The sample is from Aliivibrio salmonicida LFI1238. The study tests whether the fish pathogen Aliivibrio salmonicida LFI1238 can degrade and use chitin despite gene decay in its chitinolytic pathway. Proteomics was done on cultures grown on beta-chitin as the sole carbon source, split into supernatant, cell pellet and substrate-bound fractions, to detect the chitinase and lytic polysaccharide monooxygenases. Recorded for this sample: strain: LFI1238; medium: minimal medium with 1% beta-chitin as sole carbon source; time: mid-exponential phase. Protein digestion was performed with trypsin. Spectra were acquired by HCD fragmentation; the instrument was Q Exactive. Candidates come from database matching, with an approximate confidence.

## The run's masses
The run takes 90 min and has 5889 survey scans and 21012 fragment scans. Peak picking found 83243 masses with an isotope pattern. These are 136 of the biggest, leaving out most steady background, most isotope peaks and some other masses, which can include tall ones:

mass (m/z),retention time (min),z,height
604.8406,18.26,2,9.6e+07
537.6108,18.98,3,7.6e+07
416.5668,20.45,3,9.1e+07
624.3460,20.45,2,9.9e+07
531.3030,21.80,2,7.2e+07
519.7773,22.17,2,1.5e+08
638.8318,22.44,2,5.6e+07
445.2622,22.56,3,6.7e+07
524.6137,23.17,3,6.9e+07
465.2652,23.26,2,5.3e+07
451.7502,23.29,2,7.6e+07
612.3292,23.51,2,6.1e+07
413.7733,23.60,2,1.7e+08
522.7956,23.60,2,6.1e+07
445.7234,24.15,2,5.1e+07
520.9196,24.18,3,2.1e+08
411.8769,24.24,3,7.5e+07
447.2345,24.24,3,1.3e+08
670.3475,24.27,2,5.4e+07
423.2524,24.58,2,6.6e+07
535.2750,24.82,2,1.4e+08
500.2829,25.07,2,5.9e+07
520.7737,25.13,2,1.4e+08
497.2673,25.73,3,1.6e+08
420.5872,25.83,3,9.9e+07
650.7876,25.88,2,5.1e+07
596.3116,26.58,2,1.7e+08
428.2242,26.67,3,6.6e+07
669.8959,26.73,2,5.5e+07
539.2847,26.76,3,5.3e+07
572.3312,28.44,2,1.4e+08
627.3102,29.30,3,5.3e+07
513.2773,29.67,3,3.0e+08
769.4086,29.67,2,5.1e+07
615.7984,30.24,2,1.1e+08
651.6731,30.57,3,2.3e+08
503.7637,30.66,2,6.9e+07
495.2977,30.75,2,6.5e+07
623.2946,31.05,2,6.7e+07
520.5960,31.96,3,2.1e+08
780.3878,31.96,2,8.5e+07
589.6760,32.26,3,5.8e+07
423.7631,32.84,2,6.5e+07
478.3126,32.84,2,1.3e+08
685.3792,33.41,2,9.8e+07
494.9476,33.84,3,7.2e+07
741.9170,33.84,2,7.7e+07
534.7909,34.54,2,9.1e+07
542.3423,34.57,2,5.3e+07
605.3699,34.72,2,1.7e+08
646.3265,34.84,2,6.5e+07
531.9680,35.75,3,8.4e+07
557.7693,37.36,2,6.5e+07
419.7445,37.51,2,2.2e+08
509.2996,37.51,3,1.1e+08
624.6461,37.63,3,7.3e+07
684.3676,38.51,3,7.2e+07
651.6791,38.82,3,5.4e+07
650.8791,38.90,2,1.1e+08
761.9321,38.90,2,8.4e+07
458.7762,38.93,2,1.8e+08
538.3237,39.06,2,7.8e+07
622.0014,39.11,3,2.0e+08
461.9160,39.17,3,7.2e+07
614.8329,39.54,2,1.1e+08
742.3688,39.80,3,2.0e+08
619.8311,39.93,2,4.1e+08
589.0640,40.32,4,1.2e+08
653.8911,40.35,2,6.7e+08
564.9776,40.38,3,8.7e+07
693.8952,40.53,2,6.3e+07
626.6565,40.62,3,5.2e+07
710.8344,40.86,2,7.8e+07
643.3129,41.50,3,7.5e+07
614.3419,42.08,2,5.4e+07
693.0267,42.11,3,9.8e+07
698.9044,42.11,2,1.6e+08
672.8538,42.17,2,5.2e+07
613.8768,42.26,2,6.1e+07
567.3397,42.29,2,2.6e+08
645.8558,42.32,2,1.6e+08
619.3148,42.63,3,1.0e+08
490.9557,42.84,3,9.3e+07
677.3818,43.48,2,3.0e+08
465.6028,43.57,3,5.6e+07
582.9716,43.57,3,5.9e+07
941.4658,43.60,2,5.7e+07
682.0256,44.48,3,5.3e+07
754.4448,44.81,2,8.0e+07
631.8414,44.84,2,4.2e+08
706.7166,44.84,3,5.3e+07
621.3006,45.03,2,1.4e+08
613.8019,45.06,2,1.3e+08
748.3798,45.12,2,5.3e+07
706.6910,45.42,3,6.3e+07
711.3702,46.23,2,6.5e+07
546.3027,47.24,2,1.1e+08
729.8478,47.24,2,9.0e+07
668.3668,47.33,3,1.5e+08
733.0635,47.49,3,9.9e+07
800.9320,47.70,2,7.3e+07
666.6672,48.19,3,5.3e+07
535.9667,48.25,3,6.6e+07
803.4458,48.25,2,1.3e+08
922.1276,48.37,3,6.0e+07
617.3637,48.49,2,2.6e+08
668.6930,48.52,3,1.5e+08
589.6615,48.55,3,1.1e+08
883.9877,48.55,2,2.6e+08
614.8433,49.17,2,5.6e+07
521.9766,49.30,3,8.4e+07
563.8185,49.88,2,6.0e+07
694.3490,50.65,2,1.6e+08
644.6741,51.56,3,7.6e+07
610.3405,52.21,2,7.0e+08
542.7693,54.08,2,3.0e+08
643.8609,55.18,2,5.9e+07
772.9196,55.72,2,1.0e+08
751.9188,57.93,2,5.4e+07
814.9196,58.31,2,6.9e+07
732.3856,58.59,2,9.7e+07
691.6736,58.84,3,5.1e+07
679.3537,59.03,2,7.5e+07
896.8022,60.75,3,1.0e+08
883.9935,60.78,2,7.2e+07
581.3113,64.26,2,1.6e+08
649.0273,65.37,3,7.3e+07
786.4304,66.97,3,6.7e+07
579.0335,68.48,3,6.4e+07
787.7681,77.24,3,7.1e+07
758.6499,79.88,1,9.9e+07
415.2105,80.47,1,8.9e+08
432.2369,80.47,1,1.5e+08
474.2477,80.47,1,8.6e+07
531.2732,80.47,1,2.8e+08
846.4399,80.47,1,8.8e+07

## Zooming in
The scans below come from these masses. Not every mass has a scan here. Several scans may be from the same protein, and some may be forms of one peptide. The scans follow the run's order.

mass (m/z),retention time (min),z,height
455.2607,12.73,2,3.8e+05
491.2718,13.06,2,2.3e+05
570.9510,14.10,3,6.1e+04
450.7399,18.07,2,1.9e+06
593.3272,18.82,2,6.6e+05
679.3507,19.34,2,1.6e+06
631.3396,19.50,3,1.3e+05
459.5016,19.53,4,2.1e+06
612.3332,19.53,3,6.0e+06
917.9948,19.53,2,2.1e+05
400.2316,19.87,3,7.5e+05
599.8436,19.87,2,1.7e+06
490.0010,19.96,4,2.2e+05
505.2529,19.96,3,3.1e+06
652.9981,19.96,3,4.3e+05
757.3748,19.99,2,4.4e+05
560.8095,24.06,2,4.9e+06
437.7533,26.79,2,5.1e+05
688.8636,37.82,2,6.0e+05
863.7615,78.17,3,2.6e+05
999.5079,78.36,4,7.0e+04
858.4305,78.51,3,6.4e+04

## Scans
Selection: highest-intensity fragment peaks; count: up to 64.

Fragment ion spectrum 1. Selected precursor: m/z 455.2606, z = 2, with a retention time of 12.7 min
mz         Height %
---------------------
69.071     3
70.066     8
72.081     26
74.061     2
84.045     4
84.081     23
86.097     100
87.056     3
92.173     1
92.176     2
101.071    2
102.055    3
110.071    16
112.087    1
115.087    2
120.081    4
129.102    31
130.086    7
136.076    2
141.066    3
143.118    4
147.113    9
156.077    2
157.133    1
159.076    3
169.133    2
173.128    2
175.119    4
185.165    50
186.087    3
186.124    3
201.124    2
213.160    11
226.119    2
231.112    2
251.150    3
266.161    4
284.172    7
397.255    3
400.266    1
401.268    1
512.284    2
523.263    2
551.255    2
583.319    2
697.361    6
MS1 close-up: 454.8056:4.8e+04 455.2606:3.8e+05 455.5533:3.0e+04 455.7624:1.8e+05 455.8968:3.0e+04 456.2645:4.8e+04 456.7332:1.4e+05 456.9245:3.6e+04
What each peak is: immonium L/I at 86.097; a2 at 185.165; y1-H2O at 129.102; immonium V at 72.081; immonium K-NH3 at 84.081; immonium H at 110.071; b2 at 213.160; y1 at 147.113; y1-NH3 at 130.086; y2 at 284.172; y6 at 697.361; y2-H2O at 266.161; int(LH) at 251.150; immonium N at 87.056; int(NA) at 186.087; y3 at 397.255; y5 at 583.319; y4 at 512.284
Leading candidate: IVNADLHK
Match probability: 99%
Next best: none found

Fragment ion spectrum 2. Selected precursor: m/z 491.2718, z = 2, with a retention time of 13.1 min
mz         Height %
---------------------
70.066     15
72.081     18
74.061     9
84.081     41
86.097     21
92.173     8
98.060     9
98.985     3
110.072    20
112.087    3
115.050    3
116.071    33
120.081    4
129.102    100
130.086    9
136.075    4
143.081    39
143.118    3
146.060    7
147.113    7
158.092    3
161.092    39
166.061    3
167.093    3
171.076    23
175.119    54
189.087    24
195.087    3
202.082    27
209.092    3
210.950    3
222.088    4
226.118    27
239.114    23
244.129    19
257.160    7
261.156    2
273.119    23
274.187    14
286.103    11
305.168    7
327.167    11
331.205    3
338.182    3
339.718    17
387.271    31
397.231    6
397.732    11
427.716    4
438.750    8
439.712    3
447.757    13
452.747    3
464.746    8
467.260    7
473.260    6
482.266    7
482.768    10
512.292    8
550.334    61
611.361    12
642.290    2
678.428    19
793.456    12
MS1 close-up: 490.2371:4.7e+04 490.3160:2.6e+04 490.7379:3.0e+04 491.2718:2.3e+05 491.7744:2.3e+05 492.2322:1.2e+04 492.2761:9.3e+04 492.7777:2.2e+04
What each peak is: y4 at 550.334; y1 at 175.119; immonium K-NH3 at 84.081; a2 at 161.092; y3 at 387.271; b2 at 189.087; b2-H2O at 171.076; immonium L/I at 86.097; int(DK) at 244.129; y5 at 678.428; immonium V at 72.081; y5++ at 339.718; y2 at 274.187; y7++ at 447.757; y6 at 793.456; b3-H2O at 286.103; immonium T at 74.061; y7-H2O++ at 438.750; precursor-H2O++ at 482.266; y2-NH3 at 257.160; y6++ at 397.231; immonium Y at 136.075; y1-NH3 at 158.092; immonium R-NH3 at 112.087; y5-NH3++ at 331.205
Leading candidate: STDKYIVR
Match probability: 99%
Next best: none found

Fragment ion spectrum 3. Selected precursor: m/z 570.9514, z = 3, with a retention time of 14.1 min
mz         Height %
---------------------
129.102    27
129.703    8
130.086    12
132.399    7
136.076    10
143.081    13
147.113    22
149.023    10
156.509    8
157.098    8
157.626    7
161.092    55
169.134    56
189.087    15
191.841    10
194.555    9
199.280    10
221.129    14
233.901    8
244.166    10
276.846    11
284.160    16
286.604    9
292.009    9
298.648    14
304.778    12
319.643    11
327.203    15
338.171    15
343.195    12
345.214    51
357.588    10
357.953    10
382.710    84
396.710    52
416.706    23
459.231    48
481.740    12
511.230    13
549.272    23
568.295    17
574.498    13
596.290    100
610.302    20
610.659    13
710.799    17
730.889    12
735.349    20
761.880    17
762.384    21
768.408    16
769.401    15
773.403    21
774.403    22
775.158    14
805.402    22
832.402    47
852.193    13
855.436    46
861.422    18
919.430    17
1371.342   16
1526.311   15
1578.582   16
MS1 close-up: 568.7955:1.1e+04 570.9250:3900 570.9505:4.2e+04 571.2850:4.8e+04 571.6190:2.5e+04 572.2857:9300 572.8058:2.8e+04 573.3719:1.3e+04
What each peak is: b6 at 596.290; a2 at 161.092; b8++ at 396.710; y3 at 345.214; b5 at 459.231; y7 at 832.402; y8-CH4SO at 855.436; y1-H2O at 129.102; y7++ at 416.706; y5 at 549.272; y15++ at 805.402; b8-H2O at 774.403; y1 at 147.113; y15-CH4SO++ at 773.403; y14++ M+1 at 762.384; b12++ at 610.302; y6 at 735.349; b9-H2O at 861.422; y14++ at 761.880; y8 at 919.430; a6 at 568.295; y7-CH4SO at 768.408; int(PVS) at 284.160; b2 at 189.087; y3-H2O at 327.203; b7-H2O++ at 338.171; b6++ at 298.648; y1-NH3 at 130.086
Leading candidate: TSGGRHPVSPWGM(ox)PTK
Match probability: 99%
Next best: none found

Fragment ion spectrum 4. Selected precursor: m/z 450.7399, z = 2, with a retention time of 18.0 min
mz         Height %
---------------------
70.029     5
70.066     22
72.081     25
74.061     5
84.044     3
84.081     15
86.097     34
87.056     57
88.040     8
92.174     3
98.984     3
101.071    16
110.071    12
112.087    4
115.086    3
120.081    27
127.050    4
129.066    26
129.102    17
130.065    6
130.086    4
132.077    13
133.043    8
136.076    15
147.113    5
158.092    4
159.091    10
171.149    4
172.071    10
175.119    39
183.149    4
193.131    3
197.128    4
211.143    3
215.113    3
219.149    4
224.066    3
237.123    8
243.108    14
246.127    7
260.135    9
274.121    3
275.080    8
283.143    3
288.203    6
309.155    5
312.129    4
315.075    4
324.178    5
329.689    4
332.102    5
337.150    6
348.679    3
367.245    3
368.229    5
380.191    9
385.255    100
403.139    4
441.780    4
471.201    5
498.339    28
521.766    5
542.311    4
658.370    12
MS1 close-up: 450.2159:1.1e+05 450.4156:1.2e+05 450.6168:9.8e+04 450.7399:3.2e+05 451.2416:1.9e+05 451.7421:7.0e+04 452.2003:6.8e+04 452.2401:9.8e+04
What each peak is: y3 at 385.255; immonium N at 87.056; y1 at 175.119; immonium L/I at 86.097; y4 at 498.339; b2 at 129.066; immonium P at 70.066; a2 at 101.071; b3 at 243.108; y5 at 658.370; int(GN) at 172.071; int(NC(cam)) at 275.080; immonium C(cam) at 133.043; int(C(cam)L-CO) at 246.127; y2 at 288.203; y3-NH3 at 368.229; int(GNC(cam)) at 332.102; y1-NH3 at 158.092; b4 at 403.139; immonium R-NH3 at 112.087; int(LP-CO) at 183.149; y5++ at 329.689; int(LP) at 211.143; a3 at 215.113; y3-H2O at 367.245; int(C(cam)L) at 274.121
Leading candidate: AGNC(cam)LPLR
Match probability: 99%
Next best: none found

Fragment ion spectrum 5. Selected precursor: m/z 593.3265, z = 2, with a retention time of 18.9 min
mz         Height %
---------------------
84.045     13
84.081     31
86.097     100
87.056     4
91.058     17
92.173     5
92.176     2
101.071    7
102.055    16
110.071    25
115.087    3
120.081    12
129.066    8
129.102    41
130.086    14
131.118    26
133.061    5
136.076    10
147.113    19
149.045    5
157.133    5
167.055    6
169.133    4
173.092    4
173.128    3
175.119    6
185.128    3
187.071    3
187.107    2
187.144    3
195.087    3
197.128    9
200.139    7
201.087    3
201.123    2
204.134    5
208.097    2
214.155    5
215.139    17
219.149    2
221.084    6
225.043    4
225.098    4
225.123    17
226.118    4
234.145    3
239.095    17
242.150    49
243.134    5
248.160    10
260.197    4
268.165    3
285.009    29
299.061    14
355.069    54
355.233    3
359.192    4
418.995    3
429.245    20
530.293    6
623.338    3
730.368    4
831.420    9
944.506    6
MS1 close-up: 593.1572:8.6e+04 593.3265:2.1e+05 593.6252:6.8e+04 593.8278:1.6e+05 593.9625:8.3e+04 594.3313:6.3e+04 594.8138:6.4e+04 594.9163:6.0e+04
What each peak is: immonium L/I at 86.097; b2 at 242.150; y1-H2O at 129.102; immonium K-NH3 at 84.081; y4 at 429.245; y1 at 147.113; b2-NH3 at 225.123; immonium E at 102.055; y1-NH3 at 130.086; immonium E-H2O at 84.045; y8 at 831.420; immonium Q at 101.071; y9 at 944.506; y5 at 530.293; y2 at 204.134; a2 at 214.155; y7 at 730.368; b3 at 355.233; y2-NH3 at 187.107
Leading candidate: LQITAETPQGK
Match probability: 99%
Next best: none found

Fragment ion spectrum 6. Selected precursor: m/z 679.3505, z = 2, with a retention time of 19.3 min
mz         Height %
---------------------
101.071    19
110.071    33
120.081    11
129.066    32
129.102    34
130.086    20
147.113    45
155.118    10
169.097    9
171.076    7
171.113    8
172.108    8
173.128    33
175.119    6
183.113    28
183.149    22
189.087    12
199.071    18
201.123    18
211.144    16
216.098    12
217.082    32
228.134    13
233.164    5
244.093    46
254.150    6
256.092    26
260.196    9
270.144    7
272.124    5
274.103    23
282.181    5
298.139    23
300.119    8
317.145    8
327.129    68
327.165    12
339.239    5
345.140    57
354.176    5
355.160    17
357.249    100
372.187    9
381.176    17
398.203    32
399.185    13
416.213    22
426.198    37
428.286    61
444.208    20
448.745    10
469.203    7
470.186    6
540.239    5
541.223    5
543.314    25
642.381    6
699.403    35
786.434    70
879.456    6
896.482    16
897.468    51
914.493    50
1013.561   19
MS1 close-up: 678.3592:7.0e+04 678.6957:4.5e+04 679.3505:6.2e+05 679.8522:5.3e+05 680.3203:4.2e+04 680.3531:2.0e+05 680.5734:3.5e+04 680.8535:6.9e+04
What each peak is: y3 at 357.249; y8 at 786.434; b4-H2O at 327.129; y4 at 428.286; b4 at 345.140; y9-NH3 at 897.468; y9 at 914.493; b3 at 244.093; y1 at 147.113; b5-H2O at 426.198; y7 at 699.403; y1-H2O at 129.102; int(TV-CO) at 173.128; int(DT) at 217.082; b2 at 129.066; int(TV-H2O) at 183.113; int(GDT-H2O) at 256.092; y5 at 543.314; int(GDT) at 274.103; int(PI-CO) at 183.149; a5 at 416.213; b5 at 444.208; y1-NH3 at 130.086; y10 at 1013.561; a2 at 101.071; int(TV) at 201.123; int(DT-H2O) at 199.071; y9-H2O at 896.482; int(PI) at 211.144; int(VQ) at 228.134; int(DT-CO) at 189.087; a3 at 216.098; y9-H2O++ at 448.745; int(VQSG) at 372.187; y2 at 260.196; int(AP) at 169.097; a4 at 317.145; y6 at 642.381; int(GVD) at 272.124; y3-H2O at 339.239; int(API) at 282.181
Leading candidate: AGDTVQSGVDAPIK
Match probability: 99%
Next best: none found

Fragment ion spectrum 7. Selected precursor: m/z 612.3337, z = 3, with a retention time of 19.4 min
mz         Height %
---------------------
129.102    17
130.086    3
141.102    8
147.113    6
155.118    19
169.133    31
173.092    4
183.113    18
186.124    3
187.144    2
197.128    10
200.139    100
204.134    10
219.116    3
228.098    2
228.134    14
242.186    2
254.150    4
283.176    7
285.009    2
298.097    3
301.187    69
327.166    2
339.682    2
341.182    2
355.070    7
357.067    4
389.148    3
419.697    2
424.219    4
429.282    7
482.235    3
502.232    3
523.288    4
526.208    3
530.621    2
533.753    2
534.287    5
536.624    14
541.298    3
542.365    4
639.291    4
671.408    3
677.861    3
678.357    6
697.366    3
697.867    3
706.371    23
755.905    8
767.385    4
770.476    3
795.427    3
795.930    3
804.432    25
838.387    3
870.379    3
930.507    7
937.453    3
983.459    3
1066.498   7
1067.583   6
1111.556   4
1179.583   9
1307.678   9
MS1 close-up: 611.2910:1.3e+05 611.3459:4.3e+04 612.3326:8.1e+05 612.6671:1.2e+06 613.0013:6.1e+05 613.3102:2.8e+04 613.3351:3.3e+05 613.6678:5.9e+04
What each peak is: a2 at 200.139; y3 at 301.187; int(PV-CO) at 169.133; y15++ at 804.432; y13++ at 706.371; y1-H2O at 129.102; b2 at 228.134; y15+++ at 536.624; int(PV) at 197.128; y2 at 204.134; y14++ at 755.905; y3-H2O at 283.176; y8 at 930.507; y4 at 429.282; y1 at 147.113; y9++ at 534.287; y5 at 542.365; int(PVG) at 254.150; y13-H2O++ M+1 at 697.867; y7 at 770.476; y6 at 671.408; y15-H2O++ M+1 at 795.930; int(HC(cam)) at 298.097; y2-H2O at 186.124; y1-NH3 at 130.086; int(C(cam)VE) at 389.148; int(PVGSTV) at 541.298; y15-H2O++ at 795.427; int(HC(cam)VE) at 526.208; y12++ at 677.861; int(C(cam)VEL) at 502.232; y13-H2O++ at 697.366; int(LK) at 242.186; int(PVGS) at 341.182
Leading candidate: NIPVGSTVHC(cam)VELKPGK
Match probability: 99%
Next best: none found

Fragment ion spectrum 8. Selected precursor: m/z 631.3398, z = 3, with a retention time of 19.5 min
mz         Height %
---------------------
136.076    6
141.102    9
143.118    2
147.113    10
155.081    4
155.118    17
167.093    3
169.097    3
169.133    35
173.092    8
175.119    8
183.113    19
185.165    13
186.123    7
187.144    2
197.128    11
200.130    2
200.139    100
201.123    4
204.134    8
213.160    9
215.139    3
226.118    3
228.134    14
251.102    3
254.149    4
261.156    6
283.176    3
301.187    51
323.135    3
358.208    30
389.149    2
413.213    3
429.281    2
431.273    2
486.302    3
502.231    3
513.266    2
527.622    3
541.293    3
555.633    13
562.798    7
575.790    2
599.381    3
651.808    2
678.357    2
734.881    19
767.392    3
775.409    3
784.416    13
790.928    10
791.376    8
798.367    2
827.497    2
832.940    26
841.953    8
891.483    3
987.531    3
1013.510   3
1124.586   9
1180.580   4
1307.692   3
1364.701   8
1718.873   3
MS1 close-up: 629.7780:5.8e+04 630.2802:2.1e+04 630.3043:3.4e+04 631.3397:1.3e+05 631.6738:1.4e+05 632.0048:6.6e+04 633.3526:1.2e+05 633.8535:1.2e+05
Compared with scan 7, the neutral mass is about 57.02 Da heavier. The peaks in common include that scan's b2, y1, y2 and y3. Moved by the same mass, divided by the ion's charge: scan 7's y4 to 486.302, y5 to 599.381, y7 to 827.497, y8 to 987.531, y9++ to 562.798.
What each peak is: a2 at 200.139; y3 at 301.187; int(PV-CO) at 169.133; y15++ at 832.940; int(TV-H2O) at 183.113; y13++ at 734.881; b2 at 228.134; y14++ at 784.416; y15+++ at 555.633; int(PV) at 197.128; y1 at 147.113; y9 at 1124.586; y2 at 204.134; y2-H2O at 186.123; y9++ at 562.798; int(TV) at 201.123; int(PG) at 155.081; int(PVG) at 254.149; int(C(cam)VEL) at 502.231; y8 at 987.531; y14-H2O++ at 775.409; y4 at 486.302; y3-H2O at 283.176; y5 at 599.381; y7 at 827.497; int(C(cam)VE) at 389.149
Leading candidate: NIPVGSTVHC(cam)VELK(cam)PGK
Match probability: 70%
Next best: none found

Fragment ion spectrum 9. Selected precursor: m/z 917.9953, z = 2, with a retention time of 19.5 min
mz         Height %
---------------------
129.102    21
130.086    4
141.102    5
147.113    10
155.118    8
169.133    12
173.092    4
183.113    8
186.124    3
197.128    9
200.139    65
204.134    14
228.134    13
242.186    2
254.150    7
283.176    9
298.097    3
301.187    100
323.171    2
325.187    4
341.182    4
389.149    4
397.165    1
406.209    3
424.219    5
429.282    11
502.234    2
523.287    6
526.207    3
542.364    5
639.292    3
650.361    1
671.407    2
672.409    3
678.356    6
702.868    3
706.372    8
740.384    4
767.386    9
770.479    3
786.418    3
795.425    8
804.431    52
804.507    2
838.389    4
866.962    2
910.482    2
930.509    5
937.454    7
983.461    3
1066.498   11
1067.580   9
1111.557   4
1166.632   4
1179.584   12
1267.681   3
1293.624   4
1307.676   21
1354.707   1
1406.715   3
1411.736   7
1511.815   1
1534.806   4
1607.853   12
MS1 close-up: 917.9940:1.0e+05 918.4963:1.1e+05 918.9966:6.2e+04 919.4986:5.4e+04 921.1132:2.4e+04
Same neutral mass as scan 7, at another charge and at about the same time. Shared peaks include scan 7's y3, y4, y5, y6, y7, y8, y13++ and y15++.
What each peak is: y3 at 301.187; a2 at 200.139; y15++ at 804.431; y1-H2O at 129.102; y2 at 204.134; b2 at 228.134; y15 at 1607.853; int(PV-CO) at 169.133; y4 at 429.282; y1 at 147.113; int(PV) at 197.128; y3-H2O at 283.176; y15-H2O++ at 795.425; y13++ at 706.372; y13 at 1411.736; int(PVG) at 254.150; y8 at 930.509; y5 at 542.364; int(PVGS) at 341.182; b12 at 1293.624; y1-NH3 at 130.086; b14 at 1534.806; b3 at 325.187; y10 at 1166.632; int(C(cam)VE) at 389.149; int(HC(cam)) at 298.097; int(HC(cam)VE) at 526.207; y2-H2O at 186.124; y7 at 770.479; y11 at 1267.681; b13 at 1406.715; int(LK) at 242.186; int(C(cam)VEL) at 502.234; y6 at 671.407; int(VHC(cam)) at 397.165; y12 at 1354.707
Leading candidate: NIPVGSTVHC(cam)VELKPGK
Match probability: 99%
Next best: none found

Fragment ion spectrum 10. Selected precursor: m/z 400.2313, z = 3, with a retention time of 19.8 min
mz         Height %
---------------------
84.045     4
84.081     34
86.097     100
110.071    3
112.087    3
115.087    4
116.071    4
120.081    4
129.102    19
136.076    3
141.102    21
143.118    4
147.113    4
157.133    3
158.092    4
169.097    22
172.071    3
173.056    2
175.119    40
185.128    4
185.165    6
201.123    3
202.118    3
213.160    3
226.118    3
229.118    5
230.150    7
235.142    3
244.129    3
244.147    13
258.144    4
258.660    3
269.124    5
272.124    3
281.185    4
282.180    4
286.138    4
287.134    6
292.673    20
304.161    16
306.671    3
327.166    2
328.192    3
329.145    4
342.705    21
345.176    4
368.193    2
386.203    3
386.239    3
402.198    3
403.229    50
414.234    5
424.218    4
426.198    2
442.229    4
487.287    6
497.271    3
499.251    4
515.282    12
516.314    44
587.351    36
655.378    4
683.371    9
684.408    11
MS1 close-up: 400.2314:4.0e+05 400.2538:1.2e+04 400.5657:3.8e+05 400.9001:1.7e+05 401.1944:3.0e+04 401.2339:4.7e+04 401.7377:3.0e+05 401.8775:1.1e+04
What each peak is: immonium L/I at 86.097; y3 at 403.229; y4 at 516.314; y1 at 175.119; y5 at 587.351; immonium K-NH3 at 84.081; int(PA) at 169.097; y6++ at 342.705; int(PA-CO) at 141.102; y2 at 304.161; b5 at 515.282; y6 at 684.408; b7 at 683.371; b2 at 230.150; a5 at 487.287; y2-NH3 at 287.134; int(IV-CO) at 185.165; int(KDGI) at 414.234; int(VE) at 229.118; b3 at 345.176; immonium E-H2O at 84.045; y1-NH3 at 158.092; int(DGI) at 286.138; int(IPA) at 282.180; a7 at 655.378; b5++ at 258.144; int(AI) at 185.128; int(VE-CO) at 201.123; int(IV) at 213.160; b5-H2O at 497.271; y3-NH3 at 386.203; b6++ at 306.671; int(AI-CO) at 157.133; y4++ at 258.660; int(KD) at 244.129; immonium R-NH3 at 112.087; y3++ at 202.118; b4 at 402.198; int(DG) at 173.056; b3-H2O at 327.166
Leading candidate: TKDGIPAIVER
Match probability: 99%
Next best: none found

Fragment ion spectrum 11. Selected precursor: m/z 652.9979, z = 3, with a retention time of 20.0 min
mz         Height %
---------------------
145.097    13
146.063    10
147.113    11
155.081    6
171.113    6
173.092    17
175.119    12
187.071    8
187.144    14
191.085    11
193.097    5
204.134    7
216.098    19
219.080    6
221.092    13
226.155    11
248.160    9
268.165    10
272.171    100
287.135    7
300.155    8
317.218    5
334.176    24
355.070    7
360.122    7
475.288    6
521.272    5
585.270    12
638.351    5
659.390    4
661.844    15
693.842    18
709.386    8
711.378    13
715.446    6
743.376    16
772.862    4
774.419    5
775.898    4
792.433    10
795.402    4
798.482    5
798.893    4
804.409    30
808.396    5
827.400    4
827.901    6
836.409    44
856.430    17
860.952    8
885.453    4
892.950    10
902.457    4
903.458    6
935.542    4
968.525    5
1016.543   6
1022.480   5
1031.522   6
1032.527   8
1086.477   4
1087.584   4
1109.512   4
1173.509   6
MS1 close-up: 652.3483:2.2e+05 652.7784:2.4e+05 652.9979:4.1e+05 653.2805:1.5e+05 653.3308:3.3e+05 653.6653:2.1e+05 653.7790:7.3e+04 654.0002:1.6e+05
What each peak is: y15++ at 836.409; y15-CH4SO++ at 804.409; y12++ at 693.842; b2 at 173.092; y13++ at 743.376; y12-CH4SO++ at 661.844; a2 at 145.097; y13-CH4SO++ at 711.378; y1 at 147.113; b3-H2O at 268.165; y16++ at 892.950; y16-CH4SO++ at 860.952; int(IGE) at 300.155; y2 at 204.134; y6 at 715.446; y15-NH3++ at 827.901; b2-H2O at 155.081; y7-CH4SO at 798.482; y3 at 317.218; y8-CH4SO at 935.542; y15-H2O++ at 827.400; y14-H2O++ at 798.893
Leading candidate: ATIGEVGNSEHM(ox)LRELGK
Match probability: 90%
Next best: none found
Likely co-fragmented peptide: MSDDM(ox)AYNLTK/2 at m/z 652.78, with b2 at 219.080; y2 at 248.160; y4 at 475.288; y5 at 638.351; y6 at 709.386; y9 at 1086.477; y10 at 1173.509

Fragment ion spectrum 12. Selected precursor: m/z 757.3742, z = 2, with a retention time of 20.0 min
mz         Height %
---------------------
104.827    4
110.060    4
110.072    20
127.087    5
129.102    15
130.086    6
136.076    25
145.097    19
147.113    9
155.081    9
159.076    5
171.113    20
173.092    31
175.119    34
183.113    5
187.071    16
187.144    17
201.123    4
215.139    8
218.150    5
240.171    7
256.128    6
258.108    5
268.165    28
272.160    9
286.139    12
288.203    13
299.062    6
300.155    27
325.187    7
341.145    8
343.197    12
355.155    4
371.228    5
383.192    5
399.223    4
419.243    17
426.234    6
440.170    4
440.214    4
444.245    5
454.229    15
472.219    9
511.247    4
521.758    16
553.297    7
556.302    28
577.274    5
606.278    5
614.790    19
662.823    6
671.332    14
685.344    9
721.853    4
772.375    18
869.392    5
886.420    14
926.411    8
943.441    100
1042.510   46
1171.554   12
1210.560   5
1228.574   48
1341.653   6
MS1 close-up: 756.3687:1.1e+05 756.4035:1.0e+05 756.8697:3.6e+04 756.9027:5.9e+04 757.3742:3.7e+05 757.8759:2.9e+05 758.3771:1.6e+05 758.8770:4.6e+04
Compared with scan 11, this peptide measures about 443.24 Da lighter. The peaks in common include that scan's b2. Moved by the same mass, divided by the ion's charge: scan 11's y12++ to 472.219 (y8++ here), y13++ to 521.758 (y9++ here), y15++ to 614.790 (y11++ here), y16++ to 671.332 (y12++ here).
What each peak is: y8 at 943.441; y11 at 1228.574; y9 at 1042.510; y1 at 175.119; b2 at 173.092; b3-H2O at 268.165; y4 at 556.302; int(IGE) at 300.155; immonium H at 110.072; int(IG) at 171.113; y11++ at 614.790; a2 at 145.097; y6 at 772.375; int(TI-CO) at 187.144; y3 at 419.243; int(GE) at 187.071; y9++ at 521.758; b5-H2O at 454.229; y12++ at 671.332; y7 at 886.420; y2 at 288.203; int(GEV) at 286.139; y10 at 1171.554; b4 at 343.197; int(TIG) at 272.160; y5 at 685.344; y8++ at 472.219; b2-H2O at 155.081; y8-NH3 at 926.411; int(TI) at 215.139; b4-H2O at 325.187; b6-H2O at 553.297; y12 at 1341.653; y12-NH3++ at 662.823; y11-NH3++ at 606.278; y10-H2O++ at 577.274; int(GE-CO) at 159.076; y7-NH3 at 869.392; y11-H2O at 1210.560; y13++ at 721.853; int(IGEV) at 399.223
Leading candidate: ATIGEVGNSEHMLR
Match probability: 99%
Next best: none found

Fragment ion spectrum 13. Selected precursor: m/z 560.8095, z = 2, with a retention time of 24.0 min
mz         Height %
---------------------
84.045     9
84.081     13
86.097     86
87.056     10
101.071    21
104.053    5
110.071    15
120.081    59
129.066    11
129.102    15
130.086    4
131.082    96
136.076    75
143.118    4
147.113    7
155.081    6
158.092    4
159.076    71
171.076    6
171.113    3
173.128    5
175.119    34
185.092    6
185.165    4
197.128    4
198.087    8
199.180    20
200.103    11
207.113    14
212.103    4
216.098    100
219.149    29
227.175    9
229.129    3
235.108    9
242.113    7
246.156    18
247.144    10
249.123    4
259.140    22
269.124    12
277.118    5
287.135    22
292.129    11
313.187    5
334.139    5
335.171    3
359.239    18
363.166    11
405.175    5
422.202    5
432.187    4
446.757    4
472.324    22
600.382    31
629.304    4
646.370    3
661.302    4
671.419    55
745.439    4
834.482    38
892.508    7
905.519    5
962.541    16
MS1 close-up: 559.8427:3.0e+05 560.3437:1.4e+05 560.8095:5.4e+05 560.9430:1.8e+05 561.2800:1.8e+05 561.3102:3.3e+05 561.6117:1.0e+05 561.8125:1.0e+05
What each peak is: b3 at 216.098; a2 at 131.082; immonium L/I at 86.097; immonium Y at 136.076; b2 at 159.076; y6 at 671.419; y7 at 834.482; y1 at 175.119; y5 at 600.382; a4 at 259.140; b4 at 287.135; y4 at 472.324; immonium Q at 101.071; int(II-CO) at 199.180; y3 at 359.239; y2 at 246.156; y9 at 962.541; int(AY-CO) at 207.113; b4-H2O at 269.124; int(GAY) at 292.129; int(YAQ) at 363.166; int(AG) at 129.066; int(AQ) at 200.103; immonium Q-NH3 at 84.045; int(AY) at 235.108; int(II) at 227.175; b3-H2O at 198.087; y8 at 905.519; int(AQI) at 313.187; b5-H2O at 432.187; y1-NH3 at 158.092; y2-NH3 at 229.129
Leading candidate: SAGAYAQIIAR
Match probability: 99%
Next best: none found

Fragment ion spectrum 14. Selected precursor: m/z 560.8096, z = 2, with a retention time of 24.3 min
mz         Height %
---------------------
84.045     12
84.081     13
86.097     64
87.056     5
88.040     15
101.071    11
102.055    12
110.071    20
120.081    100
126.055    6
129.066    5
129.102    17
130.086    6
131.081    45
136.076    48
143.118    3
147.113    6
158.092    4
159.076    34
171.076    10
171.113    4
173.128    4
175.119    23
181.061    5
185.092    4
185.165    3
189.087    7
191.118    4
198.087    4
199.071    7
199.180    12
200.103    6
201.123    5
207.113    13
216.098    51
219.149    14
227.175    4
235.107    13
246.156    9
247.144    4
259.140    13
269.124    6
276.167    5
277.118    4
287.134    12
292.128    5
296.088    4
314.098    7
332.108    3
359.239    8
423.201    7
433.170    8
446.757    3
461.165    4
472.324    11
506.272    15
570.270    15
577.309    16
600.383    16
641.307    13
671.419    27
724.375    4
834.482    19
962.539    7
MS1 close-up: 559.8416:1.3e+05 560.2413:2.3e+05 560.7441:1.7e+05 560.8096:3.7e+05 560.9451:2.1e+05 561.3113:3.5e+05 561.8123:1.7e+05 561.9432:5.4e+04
Same precursor as scan 13 and at about the same time. Recurring here: scan 13's y1, y2, y3, y4, y5, y6, y7 and y9.
What each peak is: immonium L/I at 86.097; b3 at 216.098; immonium Y at 136.076; a2 at 131.081; b2 at 159.076; y6 at 671.419; y1 at 175.119; y7 at 834.482; y5 at 600.383; int(AY-CO) at 207.113; a4 at 259.140; int(AY) at 235.107; int(II-CO) at 199.180; b4 at 287.134; immonium Q-NH3 at 84.045; y4 at 472.324; immonium Q at 101.071; y2 at 246.156; y3 at 359.239; y9 at 962.539; b4-H2O at 269.124; int(AQ) at 200.103; int(GAY) at 292.128; int(AG) at 129.066; y1-NH3 at 158.092; int(II) at 227.175; b3-H2O at 198.087
Leading candidate: SAGAYAQIIAR
Match probability: 99%
Next best: none found

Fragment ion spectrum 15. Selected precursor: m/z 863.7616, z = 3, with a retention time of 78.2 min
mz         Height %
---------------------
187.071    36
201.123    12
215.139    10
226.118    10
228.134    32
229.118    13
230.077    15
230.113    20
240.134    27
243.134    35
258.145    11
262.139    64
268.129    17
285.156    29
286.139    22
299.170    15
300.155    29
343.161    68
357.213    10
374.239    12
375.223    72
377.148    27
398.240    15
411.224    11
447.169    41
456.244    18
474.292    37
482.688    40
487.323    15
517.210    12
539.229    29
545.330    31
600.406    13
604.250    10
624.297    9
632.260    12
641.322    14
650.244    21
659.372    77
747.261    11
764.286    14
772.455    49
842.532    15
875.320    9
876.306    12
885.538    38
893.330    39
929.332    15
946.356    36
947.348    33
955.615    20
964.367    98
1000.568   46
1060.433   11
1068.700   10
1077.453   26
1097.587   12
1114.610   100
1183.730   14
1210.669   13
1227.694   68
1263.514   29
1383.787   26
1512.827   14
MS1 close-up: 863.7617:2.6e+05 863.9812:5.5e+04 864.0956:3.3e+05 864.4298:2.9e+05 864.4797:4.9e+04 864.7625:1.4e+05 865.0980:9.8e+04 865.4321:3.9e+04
What each peak is: y10 at 1114.610; b10 at 964.367; y6 at 659.372; y3 at 375.223; y11 at 1227.694; int(LND) at 343.161; y2 at 262.139; y7 at 772.455; y9 at 1000.568; b9 at 893.330; y8 at 885.538; y4 at 474.292; b10-H2O at 946.356; int(AD) at 187.071; int(IE) at 243.134; b10-NH3 at 947.348; int(LN) at 228.134; y5 at 545.330; int(NAV) at 285.156; int(IEG) at 300.155; b13 at 1263.514; b4 at 377.148; b11 at 1077.453; y13 at 1383.787; int(EGV) at 286.139; b7 at 650.244; b3 at 230.113; int(LNDL) at 456.244; int(EGV-H2O) at 268.129; int(INA) at 299.170; int(DN) at 230.077; int(INAV) at 398.240; b8 at 764.286; y14 at 1512.827; int(DL) at 229.118; y11-NH3 at 1210.669; int(DL-CO) at 201.123; b9-NH3 at 876.306; b6-H2O at 517.210; y10-NH3 at 1097.587; b11-NH3 at 1060.433; b8-NH3 at 747.261; int(IE-CO) at 215.139; y3-H2O at 357.213; b9-H2O at 875.320
Leading candidate: TGAM(ox)SADNEAIEGVLNDLINAVLDK
Match probability: 99%
Next best: none found

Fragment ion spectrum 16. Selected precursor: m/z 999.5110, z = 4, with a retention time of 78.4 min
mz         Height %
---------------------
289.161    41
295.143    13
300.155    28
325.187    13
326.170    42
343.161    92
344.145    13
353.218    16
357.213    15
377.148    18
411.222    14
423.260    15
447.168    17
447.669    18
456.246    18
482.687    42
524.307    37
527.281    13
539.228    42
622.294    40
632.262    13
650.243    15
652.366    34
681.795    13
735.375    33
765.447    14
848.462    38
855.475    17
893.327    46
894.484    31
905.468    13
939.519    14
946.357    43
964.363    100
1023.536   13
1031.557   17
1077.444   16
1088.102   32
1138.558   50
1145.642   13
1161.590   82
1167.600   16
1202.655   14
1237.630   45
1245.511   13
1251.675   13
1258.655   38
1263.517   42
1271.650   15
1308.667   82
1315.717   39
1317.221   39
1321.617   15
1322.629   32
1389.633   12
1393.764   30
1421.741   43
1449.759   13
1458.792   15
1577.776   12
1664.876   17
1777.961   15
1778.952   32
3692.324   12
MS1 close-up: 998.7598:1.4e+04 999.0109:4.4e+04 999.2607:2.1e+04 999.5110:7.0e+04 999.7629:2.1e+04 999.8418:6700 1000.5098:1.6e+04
What each peak is: b10 at 964.363; int(LND) at 343.161; y11 at 1308.667; y9 at 1138.558; b9 at 893.327; y10 at 1237.630; b10-H2O at 946.357; y12 at 1421.741; b13 at 1263.517; y23++ at 1315.717; y4 at 524.307; y5 at 652.366; y15 M+1 at 1778.952; y19++ at 1088.102; y7 at 894.484; y25++ at 1393.764; int(IEG) at 300.155; int(LNDL) at 456.246; b4 at 377.148; y14 at 1664.876; y18++ at 1031.557; b11 at 1077.444; y15 at 1777.961; y3 at 423.260; b7 at 650.243; int(LDK) at 357.213; y6 at 765.447; y26-NH3++ at 1449.759; int(VDE) at 344.145; b13-H2O at 1245.511; y8 at 1023.536
Leading candidate: TGAM(ox)SADNEAIEGVLNDLINAVLDKIAVDEELQTYIK via the M+3 peak
Match probability: 99%
Next best: none found

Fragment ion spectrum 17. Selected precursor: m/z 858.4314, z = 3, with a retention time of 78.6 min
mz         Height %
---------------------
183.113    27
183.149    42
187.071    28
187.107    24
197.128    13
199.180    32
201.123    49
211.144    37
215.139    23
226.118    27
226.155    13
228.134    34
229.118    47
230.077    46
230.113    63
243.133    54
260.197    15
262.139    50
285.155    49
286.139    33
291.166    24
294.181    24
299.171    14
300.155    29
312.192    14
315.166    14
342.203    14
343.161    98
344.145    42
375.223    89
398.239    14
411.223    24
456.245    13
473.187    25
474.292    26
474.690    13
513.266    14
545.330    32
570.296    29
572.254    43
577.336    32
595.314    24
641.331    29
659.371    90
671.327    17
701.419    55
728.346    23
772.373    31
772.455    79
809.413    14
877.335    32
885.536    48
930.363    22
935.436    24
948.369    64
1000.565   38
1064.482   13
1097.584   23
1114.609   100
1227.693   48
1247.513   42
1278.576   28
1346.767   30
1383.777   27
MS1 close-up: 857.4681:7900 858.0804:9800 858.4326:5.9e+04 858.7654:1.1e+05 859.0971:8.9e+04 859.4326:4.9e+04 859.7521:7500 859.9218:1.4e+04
Against scan 15, this peptide measures about 15.99 Da lighter. Shared peaks include that scan's y5, y6, y7, y8, y9, y10, y11 and y13. Moved by the same mass: that scan's b9 to 877.335, b10 to 948.369, b13 to 1247.513.
What each peak is: y10 at 1114.609; int(LND) at 343.161; y6 at 659.371; y3 at 375.223; y7 at 772.455; b10 at 948.369; b3 at 230.113; y2 at 262.139; int(NAV) at 285.155; y11 at 1227.693; y8 at 885.536; b13 at 1247.513; y9 at 1000.565; int(EGV) at 286.139; y5 at 545.330; b9 at 877.335; int(IEG) at 300.155; y13 at 1383.777; y4 at 474.292; y10-NH3 at 1097.584; b10-H2O at 930.363; int(DLI) at 342.203; int(INAV) at 398.239; int(INA) at 299.171; int(LNDL) at 456.245
Leading candidate: TGAMSADNEAIEGVLNDLINAVLDK
Match probability: 99%
Next best: none found

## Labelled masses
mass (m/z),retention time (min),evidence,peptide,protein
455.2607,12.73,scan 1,IVNADLHK,rplB
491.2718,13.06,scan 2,STDKYIVR,rplB
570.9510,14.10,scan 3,TSGGRHPVSPWGM(ox)PTK,rplB
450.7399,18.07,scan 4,AGNC(cam)LPLR,rplB
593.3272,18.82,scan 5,LQITAETPQGK,Lipoprotein (B6EIC0)
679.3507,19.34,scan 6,AGDTVQSGVDAPIK,rplB
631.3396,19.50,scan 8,NIPVGSTVHC(cam)VELK(cam)PGK (uncertain),"rplB, if the peptide is right"
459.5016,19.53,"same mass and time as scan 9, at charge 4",NIPVGSTVHC(cam)VELKPGK,rplB
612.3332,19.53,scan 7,NIPVGSTVHC(cam)VELKPGK,rplB
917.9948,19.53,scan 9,NIPVGSTVHC(cam)VELKPGK,rplB
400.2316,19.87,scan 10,TKDGIPAIVER,rplB
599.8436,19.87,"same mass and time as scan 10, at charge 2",TKDGIPAIVER,rplB
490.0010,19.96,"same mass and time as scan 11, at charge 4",ATIGEVGNSEHM(ox)LRELGK,rplB
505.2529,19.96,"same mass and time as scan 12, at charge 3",ATIGEVGNSEHMLR,rplB
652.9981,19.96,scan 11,ATIGEVGNSEHM(ox)LRELGK,rplB
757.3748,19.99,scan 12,ATIGEVGNSEHMLR,rplB
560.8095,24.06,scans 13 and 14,SAGAYAQIIAR,rplB
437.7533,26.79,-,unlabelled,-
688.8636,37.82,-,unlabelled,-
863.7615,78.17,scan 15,TGAM(ox)SADNEAIEGVLNDLINAVLDK,Lipoprotein (B6EIC0)
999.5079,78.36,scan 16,TGAM(ox)SADNEAIEGVLNDLINAVLDKIAVDEELQTYIK via the M+3 peak,Lipoprotein (B6EIC0)
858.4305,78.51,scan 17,TGAMSADNEAIEGVLNDLINAVLDK,Lipoprotein (B6EIC0)

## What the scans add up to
- Scans 1, 2, 3, 4, 6, 7, 9, 10, 11, 12, 13 and 14: 10 peptides of Large ribosomal subunit protein uL2 (rplB, B6EPS8). These scans cover residues 19-26, 70-80, 112-150, 157-167, 190-207, 239-254 and 263-270 of its 274 residues. Scan 8 may belong here too.
- Scans 5, 15, 16 and 17: 3 peptides of Lipoprotein (VSAL_I0946, B6EIC0). These scans cover residues 128-138 and 150-186 of its 189 residues.